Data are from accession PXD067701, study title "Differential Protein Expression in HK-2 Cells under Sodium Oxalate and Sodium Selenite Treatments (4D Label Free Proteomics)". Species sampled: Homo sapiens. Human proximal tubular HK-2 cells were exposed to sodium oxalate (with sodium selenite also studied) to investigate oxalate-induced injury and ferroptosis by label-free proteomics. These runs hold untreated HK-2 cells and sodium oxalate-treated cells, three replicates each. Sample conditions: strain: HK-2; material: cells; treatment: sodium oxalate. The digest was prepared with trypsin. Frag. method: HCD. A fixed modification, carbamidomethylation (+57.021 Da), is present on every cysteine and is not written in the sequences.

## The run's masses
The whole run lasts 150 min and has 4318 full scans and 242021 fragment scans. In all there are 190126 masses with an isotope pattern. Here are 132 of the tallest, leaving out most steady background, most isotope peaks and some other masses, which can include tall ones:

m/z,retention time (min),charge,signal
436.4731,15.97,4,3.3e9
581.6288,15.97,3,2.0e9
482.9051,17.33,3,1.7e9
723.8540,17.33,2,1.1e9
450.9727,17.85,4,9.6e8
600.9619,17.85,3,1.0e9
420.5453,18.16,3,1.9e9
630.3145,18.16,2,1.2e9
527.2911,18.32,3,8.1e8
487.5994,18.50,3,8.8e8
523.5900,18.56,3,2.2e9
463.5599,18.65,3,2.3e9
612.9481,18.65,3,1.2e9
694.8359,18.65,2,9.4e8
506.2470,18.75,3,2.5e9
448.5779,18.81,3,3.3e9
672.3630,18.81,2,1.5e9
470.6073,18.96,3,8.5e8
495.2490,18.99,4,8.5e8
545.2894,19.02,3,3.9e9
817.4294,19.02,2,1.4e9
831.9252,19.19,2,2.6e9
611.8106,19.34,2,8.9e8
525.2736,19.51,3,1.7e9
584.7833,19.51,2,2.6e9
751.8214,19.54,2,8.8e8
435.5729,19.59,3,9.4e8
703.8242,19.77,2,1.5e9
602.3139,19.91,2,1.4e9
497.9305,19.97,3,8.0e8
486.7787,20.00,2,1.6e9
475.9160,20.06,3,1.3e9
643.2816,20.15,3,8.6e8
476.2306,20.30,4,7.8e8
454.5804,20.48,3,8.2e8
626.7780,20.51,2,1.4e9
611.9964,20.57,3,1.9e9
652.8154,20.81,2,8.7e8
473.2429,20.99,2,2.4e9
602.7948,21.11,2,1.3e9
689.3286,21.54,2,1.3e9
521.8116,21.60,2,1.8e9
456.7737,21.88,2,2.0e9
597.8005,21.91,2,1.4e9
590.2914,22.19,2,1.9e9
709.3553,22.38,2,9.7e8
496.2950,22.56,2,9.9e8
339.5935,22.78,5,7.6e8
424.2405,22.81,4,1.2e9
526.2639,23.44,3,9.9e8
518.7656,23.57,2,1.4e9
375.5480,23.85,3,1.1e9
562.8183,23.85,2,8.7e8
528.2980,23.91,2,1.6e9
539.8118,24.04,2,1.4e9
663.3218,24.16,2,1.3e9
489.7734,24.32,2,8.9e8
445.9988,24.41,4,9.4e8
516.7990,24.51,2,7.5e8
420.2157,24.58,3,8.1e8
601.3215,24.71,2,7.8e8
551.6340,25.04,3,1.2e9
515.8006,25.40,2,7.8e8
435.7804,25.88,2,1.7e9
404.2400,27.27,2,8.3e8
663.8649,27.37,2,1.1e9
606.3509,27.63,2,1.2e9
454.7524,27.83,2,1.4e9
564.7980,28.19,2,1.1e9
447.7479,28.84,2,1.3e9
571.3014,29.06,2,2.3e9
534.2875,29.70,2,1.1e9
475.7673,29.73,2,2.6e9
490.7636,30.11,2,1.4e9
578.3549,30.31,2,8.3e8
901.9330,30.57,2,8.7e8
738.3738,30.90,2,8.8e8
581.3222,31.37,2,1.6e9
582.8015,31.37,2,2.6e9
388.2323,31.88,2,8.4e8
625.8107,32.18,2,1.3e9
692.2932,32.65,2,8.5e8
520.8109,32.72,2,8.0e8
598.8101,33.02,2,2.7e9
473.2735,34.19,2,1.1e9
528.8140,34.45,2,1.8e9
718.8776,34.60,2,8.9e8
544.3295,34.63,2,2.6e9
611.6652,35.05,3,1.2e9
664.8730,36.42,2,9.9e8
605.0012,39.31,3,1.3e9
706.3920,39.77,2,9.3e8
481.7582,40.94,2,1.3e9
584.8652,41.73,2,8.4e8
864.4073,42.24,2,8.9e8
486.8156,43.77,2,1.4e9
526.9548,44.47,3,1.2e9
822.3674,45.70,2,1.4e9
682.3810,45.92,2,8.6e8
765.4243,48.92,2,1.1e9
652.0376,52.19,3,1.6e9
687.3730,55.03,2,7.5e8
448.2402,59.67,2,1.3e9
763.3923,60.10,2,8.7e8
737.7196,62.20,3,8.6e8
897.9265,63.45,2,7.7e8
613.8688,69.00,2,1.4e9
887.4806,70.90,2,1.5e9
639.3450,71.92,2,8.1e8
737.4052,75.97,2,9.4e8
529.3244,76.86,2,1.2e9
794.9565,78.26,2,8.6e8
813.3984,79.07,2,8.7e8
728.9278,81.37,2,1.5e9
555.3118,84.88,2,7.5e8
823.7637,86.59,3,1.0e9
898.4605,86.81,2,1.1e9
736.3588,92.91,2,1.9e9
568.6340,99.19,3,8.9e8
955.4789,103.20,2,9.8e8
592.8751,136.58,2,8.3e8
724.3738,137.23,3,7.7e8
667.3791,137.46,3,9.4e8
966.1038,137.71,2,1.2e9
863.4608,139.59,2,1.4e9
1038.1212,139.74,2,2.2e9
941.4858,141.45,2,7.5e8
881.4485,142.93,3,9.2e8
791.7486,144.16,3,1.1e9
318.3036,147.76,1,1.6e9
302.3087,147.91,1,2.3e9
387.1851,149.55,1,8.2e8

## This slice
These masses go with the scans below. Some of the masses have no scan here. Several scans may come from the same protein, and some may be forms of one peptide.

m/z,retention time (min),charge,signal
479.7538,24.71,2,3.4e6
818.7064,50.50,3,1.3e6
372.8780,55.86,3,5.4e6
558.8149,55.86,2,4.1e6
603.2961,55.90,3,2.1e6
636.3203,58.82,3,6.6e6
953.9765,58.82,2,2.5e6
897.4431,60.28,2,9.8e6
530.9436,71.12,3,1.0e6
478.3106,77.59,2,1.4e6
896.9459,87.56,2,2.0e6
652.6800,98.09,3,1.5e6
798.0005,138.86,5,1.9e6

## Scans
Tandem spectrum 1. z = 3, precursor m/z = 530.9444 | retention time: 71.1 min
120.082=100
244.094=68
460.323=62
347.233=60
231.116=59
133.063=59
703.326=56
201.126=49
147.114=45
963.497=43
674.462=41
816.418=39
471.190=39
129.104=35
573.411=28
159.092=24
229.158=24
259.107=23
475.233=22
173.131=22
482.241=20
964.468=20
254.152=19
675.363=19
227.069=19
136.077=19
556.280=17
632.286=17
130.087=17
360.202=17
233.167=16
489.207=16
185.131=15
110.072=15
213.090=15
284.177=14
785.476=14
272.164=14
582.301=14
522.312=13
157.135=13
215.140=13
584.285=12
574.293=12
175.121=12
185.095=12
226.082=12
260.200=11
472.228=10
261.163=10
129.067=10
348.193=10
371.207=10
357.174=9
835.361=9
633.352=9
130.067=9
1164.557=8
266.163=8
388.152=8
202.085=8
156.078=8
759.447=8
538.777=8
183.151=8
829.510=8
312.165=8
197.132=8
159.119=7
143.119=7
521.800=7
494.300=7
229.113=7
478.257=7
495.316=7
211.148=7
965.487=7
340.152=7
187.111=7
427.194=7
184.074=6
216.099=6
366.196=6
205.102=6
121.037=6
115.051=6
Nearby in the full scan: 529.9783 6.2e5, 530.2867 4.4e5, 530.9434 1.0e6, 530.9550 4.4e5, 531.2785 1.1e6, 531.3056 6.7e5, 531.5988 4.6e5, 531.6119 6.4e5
What it could be:
1) DQLASIFLACTSHK 99%
From: Probable ATP-dependent RNA helicase DDX52 (DDX52, Q9Y2R4)
Interpreted peaks:
- imm. F, 120.08
- b2, 244.09
- y6, 703.33
- y1, 147.11
- y7, 816.42
- y1-H2O, 129.10
- y8++, 482.24
- internal-LAS-H2O, 254.15
- b2-NH3, 227.07
- y5, 632.29
- y1-NH3, 130.09
- imm. H, 110.07
- y2, 284.18
- internal-LAS, 272.16
- y10++, 582.30
- b2-H2O, 226.08
- internal-SIF, 348.19
- y3, 371.21
- b3, 357.17
- y2-H2O, 266.16
- y9++, 538.78
- b3-NH3, 340.15
- a2, 216.10

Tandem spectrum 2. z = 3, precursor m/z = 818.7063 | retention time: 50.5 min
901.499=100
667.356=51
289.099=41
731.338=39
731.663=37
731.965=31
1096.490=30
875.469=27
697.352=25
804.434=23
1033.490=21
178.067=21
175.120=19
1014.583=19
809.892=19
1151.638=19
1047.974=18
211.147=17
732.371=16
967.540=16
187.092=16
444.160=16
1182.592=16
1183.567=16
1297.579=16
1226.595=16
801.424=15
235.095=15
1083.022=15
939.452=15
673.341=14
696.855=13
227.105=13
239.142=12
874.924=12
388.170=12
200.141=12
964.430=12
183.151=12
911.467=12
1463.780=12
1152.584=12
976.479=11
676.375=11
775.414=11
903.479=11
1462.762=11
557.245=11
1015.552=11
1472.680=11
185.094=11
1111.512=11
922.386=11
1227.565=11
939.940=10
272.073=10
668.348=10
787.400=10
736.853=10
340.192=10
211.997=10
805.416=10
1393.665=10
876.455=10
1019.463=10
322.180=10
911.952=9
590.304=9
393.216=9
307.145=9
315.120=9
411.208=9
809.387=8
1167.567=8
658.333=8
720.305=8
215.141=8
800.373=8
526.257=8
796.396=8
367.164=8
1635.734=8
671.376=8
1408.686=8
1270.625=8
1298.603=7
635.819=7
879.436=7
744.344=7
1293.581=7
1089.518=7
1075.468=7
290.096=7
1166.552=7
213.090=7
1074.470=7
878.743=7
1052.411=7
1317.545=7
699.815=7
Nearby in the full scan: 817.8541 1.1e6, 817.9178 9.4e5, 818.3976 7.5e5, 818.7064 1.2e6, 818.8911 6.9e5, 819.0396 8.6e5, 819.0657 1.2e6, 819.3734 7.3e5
What it could be:
1) MMPGCEIYSDSGNHASMIQGIR 99%
From: 5-aminolevulinate synthase, non-specific, mitochondrial (ALAS1, P13196)
Interpreted peaks:
- y20++, 1096.49
- y8, 875.47
- y7, 804.43
- y1, 175.12
- y19++, 1047.97
- a2, 235.10
- y17++, 939.45
- y16++, 874.92
- y14, 1472.68
- y7-NH3, 787.40
- y14++, 736.85
- y18++, 1019.46
- y15-H2O++, 809.39
- y15, 1635.73
- y12, 1270.63
- y12++, 635.82
- y11-NH3, 1166.55

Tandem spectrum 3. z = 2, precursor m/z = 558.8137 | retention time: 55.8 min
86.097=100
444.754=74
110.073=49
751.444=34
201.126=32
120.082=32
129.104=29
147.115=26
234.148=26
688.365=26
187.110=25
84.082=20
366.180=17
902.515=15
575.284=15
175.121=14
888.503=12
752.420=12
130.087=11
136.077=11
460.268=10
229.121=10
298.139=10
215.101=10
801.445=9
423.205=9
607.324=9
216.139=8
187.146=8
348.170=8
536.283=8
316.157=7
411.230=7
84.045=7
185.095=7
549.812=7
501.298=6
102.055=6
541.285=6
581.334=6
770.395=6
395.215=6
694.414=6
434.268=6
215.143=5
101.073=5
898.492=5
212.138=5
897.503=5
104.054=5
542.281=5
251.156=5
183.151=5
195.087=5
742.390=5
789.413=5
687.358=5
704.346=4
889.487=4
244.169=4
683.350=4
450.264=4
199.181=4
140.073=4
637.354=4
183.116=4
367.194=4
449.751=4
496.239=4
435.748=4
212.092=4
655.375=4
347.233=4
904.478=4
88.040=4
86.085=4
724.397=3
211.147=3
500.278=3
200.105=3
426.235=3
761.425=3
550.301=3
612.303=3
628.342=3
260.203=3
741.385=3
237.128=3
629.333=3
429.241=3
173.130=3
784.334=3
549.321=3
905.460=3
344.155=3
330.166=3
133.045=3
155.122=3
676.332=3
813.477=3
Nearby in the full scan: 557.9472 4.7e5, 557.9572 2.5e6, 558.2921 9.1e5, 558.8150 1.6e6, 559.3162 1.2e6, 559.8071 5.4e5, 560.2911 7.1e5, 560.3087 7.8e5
What it could be:
1) DIHGLFSLSK 99%
From: Eukaryotic translation initiation factor 3 subunit A (EIF3A, Q14152)
Interpreted peaks:
- imm. L/I, 86.10
- y8++, 444.75
- imm. H, 110.07
- y7, 751.44
- a2, 201.13
- imm. F, 120.08
- y1-H2O, 129.10
- y1, 147.12
- y2, 234.15
- imm. K-NH3, 84.08
- b3, 366.18
- y8, 888.50
- y1-NH3, 130.09
- b2, 229.12
- b4, 423.21
- y2-H2O, 216.14
- b3-H2O, 348.17
- b5, 536.28
- parent-H2O++, 549.81
- y9++, 501.30
- y5, 581.33
- b7, 770.40
- y6, 694.41
- y4, 434.27
- b6, 683.35
- y8-H2O++, 435.75
- y3, 347.23
- a1, 88.04
- parent-NH3++, 550.30

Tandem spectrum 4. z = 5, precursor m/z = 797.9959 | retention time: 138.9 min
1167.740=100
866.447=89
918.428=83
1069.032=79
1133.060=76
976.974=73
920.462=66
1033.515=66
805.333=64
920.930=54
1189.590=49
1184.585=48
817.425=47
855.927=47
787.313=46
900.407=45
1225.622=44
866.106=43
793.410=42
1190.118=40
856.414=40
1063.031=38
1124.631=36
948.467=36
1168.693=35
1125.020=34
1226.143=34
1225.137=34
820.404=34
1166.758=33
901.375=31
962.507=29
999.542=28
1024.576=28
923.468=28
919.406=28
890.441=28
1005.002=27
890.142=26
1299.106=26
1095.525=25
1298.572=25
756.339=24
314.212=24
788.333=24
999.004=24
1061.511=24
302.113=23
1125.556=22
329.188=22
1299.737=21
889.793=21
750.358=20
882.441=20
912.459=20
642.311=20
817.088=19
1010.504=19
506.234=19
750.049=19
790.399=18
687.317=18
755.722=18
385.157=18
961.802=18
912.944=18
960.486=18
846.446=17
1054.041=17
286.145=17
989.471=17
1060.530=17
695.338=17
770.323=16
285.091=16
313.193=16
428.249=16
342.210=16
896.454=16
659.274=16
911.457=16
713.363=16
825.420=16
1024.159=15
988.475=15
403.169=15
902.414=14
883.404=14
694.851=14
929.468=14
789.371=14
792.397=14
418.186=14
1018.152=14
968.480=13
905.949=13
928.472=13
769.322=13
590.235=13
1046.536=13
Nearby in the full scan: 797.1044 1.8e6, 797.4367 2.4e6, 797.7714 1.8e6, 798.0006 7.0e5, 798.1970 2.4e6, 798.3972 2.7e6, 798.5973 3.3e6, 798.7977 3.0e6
What it could be:
1) MQGTNGSQIWDTAFAIQALLEAGGHHRPEFSSCLQK 90%
From: Lanosterol synthase (LSS, P48449)
Interpreted peaks:
- y23+++ isotope, 866.45
- y19++, 1069.03
- y20++, 1133.06
- y17++, 976.97
- y18++, 1033.52
- y21++, 1189.59
- y22+++ isotope, 817.43
- y15++, 855.93
- b8-NH3, 787.31
- y23+++, 866.11
- y21+++, 793.41
- y22++, 1225.14
- y14++, 820.40
- y25+++, 923.47
- y9, 1095.53
- y24+++, 889.79
- y22+++, 817.09
- y20+++, 755.72
- y26+++, 961.80
- y19-NH3++, 1060.53
- y11++, 694.85

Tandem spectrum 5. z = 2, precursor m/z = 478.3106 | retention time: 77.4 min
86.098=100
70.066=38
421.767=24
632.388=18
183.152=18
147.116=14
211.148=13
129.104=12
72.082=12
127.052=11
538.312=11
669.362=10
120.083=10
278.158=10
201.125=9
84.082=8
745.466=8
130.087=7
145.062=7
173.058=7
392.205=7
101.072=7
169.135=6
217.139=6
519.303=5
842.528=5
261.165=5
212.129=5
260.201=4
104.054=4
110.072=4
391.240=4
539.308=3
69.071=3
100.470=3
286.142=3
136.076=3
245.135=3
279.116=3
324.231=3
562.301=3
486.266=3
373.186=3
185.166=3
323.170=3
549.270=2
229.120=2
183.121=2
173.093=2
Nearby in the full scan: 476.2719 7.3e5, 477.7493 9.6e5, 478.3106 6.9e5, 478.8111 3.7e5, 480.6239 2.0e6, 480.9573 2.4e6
What it could be:
1) IPILMQLK 99%
From: Probable ATP-dependent RNA helicase DDX52 (DDX52, Q9Y2R4)
Interpreted peaks:
- imm. L/I, 86.10
- imm. P, 70.07
- y7++, 421.77
- y5, 632.39
- a2, 183.15
- y1, 147.12
- b2, 211.15
- y1-H2O, 129.10
- imm. K-NH3, 84.08
- y6, 745.47
- y1-NH3, 130.09
- imm. Q, 101.07
- internal-LM-CO, 217.14
- y4, 519.30
- y7, 842.53
- y2, 260.20
- imm. M, 104.05
- internal-LM, 245.14
- b3, 324.23

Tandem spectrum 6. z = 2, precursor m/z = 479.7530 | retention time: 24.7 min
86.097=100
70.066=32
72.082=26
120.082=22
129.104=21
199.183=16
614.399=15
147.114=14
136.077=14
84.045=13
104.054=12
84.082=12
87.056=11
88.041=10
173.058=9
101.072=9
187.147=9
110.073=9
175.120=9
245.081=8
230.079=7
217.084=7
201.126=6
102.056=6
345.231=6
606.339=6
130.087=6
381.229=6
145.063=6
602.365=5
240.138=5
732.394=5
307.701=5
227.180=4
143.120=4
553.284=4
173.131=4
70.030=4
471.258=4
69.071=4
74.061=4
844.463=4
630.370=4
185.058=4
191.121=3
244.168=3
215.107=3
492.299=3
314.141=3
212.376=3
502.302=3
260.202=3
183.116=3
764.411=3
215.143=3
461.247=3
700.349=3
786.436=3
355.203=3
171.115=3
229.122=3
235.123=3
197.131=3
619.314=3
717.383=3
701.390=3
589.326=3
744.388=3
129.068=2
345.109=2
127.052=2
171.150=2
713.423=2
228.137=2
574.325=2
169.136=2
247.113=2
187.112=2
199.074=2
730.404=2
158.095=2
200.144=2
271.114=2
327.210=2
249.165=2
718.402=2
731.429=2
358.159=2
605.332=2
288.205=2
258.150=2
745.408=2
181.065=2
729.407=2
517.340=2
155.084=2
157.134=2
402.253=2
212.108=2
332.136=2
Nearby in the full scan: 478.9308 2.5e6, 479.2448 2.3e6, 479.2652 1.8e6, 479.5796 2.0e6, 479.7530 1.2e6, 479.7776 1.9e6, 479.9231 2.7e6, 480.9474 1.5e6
What it could be:
1) DGGDPSGLLK 75%
2) anything else 25%
From: 5-aminolevulinate synthase, non-specific, mitochondrial (ALAS1, P13196), if the peptide is right
Interpreted peaks:
- imm. L/I, 86.10
- imm. P, 70.07
- y1-H2O, 129.10
- y6, 614.40
- y1, 147.11
- imm. K-NH3, 84.08
- a1, 88.04
- b2, 173.06
- b3, 230.08
- y1-NH3, 130.09
- a2, 145.06
- internal-SGL-H2O, 240.14
- y6++, 307.70
- y2, 260.20
- y8, 786.44
- internal-PSGL, 355.20
- b4, 345.11
- internal-SGL, 258.15
- y7, 729.41
- y5, 517.34

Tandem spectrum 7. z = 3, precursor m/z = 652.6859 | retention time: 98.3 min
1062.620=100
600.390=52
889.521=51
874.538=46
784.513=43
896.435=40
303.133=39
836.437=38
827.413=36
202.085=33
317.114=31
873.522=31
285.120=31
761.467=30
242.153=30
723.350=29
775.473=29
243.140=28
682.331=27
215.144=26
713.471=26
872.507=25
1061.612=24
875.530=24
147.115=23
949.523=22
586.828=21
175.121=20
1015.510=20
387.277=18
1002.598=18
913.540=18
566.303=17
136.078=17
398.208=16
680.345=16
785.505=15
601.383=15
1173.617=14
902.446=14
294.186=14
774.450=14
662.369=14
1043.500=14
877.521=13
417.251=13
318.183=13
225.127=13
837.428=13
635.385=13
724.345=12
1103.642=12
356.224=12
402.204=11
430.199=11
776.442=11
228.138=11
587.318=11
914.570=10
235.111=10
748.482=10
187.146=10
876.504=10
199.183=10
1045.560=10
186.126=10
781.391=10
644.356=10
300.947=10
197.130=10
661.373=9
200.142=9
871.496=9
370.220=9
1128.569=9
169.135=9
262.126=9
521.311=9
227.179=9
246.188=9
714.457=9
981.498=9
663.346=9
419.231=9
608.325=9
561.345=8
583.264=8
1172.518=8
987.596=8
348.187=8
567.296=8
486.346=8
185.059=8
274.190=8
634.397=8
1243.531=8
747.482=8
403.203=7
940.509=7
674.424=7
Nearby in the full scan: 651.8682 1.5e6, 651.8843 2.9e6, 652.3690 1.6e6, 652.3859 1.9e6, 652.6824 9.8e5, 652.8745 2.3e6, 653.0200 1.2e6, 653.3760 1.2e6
What it could be:
1) GETHSAVVDFEALNVIVR 90%
From: Telomere-associated protein RIF1 (RIF1, Q5UIP0)
Interpreted peaks:
- y5, 600.39
- y7, 784.51
- b9, 896.44
- b7, 682.33
- y6, 713.47
- y1, 175.12
- y3, 387.28
- y8, 913.54
- b10, 1043.50
- b8, 781.39
- b6, 583.26
- b11, 1172.52
- y4, 486.35
- y2, 274.19

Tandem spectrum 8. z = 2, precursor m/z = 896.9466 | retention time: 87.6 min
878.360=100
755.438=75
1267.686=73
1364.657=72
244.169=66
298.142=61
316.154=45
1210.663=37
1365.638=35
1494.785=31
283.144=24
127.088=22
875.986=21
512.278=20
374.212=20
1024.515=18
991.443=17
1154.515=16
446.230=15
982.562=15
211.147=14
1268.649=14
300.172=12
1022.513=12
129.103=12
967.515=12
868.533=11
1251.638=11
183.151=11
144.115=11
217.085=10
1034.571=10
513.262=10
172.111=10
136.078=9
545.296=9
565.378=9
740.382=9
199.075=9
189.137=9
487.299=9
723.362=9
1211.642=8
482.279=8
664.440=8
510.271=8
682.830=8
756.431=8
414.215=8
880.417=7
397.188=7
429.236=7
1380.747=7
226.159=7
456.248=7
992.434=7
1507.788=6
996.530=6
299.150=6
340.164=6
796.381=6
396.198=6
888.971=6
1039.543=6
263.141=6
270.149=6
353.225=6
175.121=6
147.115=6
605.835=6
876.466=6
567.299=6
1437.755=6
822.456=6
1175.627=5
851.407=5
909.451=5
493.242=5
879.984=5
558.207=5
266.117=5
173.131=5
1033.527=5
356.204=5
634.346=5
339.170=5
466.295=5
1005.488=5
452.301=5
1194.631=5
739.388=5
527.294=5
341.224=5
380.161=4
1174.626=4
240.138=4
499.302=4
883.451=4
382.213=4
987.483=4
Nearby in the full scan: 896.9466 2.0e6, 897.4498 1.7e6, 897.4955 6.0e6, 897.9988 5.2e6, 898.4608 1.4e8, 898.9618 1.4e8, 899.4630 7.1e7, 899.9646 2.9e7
What it could be:
1) DTVIPLYIPQCGECK 99%
From: Alcohol dehydrogenase class-3 (ADH5, P11766)
Interpreted peaks:
- y7, 878.36
- y11, 1364.66
- b3-H2O, 298.14
- b3, 316.15
- internal-PLY, 374.21
- y8, 991.44
- y9, 1154.52
- y1-H2O, 129.10
- b2, 217.09
- imm. Y, 136.08
- b2-H2O, 199.08
- internal-IPLY, 487.30
- y11++, 682.83
- b4, 429.24
- y1, 147.12

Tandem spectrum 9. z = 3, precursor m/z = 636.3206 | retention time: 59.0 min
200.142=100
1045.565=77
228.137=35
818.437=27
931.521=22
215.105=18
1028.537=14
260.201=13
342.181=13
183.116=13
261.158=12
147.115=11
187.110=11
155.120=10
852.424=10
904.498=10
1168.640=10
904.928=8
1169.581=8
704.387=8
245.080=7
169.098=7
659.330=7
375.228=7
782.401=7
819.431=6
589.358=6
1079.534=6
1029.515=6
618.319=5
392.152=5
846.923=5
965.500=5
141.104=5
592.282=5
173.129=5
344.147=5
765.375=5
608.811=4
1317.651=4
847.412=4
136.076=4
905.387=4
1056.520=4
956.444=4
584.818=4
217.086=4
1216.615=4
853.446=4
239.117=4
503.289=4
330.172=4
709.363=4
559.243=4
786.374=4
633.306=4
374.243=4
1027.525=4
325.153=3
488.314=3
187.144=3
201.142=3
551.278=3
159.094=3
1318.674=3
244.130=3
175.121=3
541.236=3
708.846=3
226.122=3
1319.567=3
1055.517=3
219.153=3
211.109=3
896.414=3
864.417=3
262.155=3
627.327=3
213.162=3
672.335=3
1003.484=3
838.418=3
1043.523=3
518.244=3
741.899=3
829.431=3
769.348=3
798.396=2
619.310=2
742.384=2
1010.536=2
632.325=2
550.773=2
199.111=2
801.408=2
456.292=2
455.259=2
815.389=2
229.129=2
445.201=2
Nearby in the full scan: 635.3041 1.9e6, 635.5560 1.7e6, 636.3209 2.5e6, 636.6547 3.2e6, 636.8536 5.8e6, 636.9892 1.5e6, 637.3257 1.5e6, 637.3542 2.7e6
What it could be:
1) VDEFVTHNLSFDEINK 99%
From: Alcohol dehydrogenase class-3 (ADH5, P11766)
Interpreted peaks:
- b2, 215.11
- y2, 261.16
- y1, 147.12
- a2, 187.11
- y7, 852.42
- y11++, 659.33
- y13++, 782.40
- y9, 1079.53
- y5, 618.32
- y14++, 846.92
- y8, 965.50
- b3, 344.15
- y6, 765.38
- y10++, 608.81
- y11, 1317.65
- b9 isotope, 1056.52
- y10, 1216.62
- y4, 503.29
- y3, 374.24
- a9, 1027.53
- y2-NH3, 244.13
- b9, 1055.52
- y14-NH3++, 838.42
- b14-NH3++, 815.39

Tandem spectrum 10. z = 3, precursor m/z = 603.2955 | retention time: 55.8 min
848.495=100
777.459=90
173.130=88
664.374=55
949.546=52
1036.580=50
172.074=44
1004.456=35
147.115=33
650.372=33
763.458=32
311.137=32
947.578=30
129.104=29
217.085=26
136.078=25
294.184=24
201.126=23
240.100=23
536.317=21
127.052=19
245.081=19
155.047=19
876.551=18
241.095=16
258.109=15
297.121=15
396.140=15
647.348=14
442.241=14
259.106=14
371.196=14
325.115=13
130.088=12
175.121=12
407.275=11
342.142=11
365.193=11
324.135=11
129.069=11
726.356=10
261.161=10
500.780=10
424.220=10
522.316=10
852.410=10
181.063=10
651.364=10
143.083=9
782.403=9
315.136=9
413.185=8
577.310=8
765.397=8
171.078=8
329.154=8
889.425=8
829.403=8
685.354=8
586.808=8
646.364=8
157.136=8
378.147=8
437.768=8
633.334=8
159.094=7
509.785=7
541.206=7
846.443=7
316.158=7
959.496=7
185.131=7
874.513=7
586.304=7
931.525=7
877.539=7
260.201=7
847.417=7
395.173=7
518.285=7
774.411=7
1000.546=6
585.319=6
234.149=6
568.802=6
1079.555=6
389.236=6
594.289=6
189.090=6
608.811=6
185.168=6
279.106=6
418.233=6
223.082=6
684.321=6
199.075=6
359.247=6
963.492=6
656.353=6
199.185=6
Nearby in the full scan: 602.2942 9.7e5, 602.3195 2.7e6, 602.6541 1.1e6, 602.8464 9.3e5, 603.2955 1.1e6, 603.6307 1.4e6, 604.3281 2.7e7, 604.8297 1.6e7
Relative to scan 9, the neutral mass is about 99.08 Da lighter. The peaks in common include scan 9's y1, y2, y7, y9, y10++ and y13++.
What it could be:
1) DEFVTHNLSFDEINK 70%
2) anything else 30%
From: Alcohol dehydrogenase class-3 (ADH5, P11766), if the peptide is right
Interpreted peaks:
- y1, 147.12
- y1-H2O, 129.10
- a2, 217.09
- b2, 245.08
- y1-NH3, 130.09
- y2, 261.16
- y7, 852.41
- y13++, 782.40
- b7-H2O++, 413.19
- y6, 765.40
- y9, 1079.56
- y10++, 608.81

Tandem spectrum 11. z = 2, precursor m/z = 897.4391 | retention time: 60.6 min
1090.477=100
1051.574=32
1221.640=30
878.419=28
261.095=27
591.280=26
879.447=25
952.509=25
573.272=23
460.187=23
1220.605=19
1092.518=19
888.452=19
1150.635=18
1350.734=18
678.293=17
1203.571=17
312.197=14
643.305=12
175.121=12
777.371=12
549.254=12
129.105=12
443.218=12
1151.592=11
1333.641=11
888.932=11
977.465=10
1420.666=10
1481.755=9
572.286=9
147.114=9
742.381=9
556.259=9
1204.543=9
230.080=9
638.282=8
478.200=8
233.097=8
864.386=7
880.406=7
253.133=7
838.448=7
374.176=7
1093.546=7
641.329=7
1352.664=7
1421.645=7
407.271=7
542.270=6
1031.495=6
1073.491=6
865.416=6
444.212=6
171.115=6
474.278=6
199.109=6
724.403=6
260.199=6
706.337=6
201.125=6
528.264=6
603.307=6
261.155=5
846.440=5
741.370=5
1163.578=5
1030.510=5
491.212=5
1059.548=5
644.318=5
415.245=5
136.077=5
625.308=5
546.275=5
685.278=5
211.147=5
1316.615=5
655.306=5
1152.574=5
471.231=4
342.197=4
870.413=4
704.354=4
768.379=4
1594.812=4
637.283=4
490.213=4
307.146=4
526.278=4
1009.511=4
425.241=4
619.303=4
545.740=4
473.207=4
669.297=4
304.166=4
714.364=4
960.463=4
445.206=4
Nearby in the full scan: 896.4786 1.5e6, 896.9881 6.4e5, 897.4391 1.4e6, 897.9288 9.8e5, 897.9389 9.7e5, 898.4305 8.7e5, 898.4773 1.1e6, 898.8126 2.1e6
What it could be:
1) MELSLENVTVEGNACK 99%
From: Telomere-associated protein RIF1 (RIF1, Q5UIP0)
Interpreted peaks:
- y8, 878.42
- b2, 261.10
- y6, 678.29
- y7, 777.37
- y5, 549.25
- y1-H2O, 129.11
- y12, 1333.64
- parent-NH3++, 888.93
- y9, 977.47
- y13, 1420.67
- y1, 147.11
- a2, 233.10
- b3, 374.18
- y10-H2O, 1073.49
- y10++, 546.28
- y12-NH3, 1316.62
- y2, 307.15
- y9-NH3, 960.46

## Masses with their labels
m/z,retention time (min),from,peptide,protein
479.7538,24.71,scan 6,DGGDPSGLLK (uncertain),"ALAS1, if the peptide is right"
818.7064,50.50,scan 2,MMPGCEIYSDSGNHASMIQGIR,ALAS1
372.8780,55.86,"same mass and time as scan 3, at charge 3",DIHGLFSLSK,EIF3A
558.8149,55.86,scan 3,DIHGLFSLSK,EIF3A
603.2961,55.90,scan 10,DEFVTHNLSFDEINK (uncertain),"ADH5, if the peptide is right"
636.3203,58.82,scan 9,VDEFVTHNLSFDEINK,ADH5
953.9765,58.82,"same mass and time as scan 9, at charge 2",VDEFVTHNLSFDEINK,ADH5
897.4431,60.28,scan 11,MELSLENVTVEGNACK,RIF1
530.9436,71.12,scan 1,DQLASIFLACTSHK,DDX52
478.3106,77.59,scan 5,IPILMQLK,DDX52
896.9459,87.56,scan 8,DTVIPLYIPQCGECK,ADH5
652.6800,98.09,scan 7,GETHSAVVDFEALNVIVR,RIF1
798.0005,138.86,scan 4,MQGTNGSQIWDTAFAIQALLEAGGHHRPEFSSCLQK,LSS

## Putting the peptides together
- Scans 1 and 5: 2 peptides of Probable ATP-dependent RNA helicase DDX52 (DDX52, Q9Y2R4). These scans cover residues 221-228 and 333-346 of its 599 residues.
- Scans 7 and 11: 2 peptides of Telomere-associated protein RIF1 (RIF1, Q5UIP0). These scans cover residues 151-168 and 1890-1905 of its 2472 residues.
- Scans 8 and 9: 2 peptides of Alcohol dehydrogenase class-3 (ADH5, P11766). These scans cover residues 87-101 and 342-357 of its 374 residues. Scan 10 may belong here too.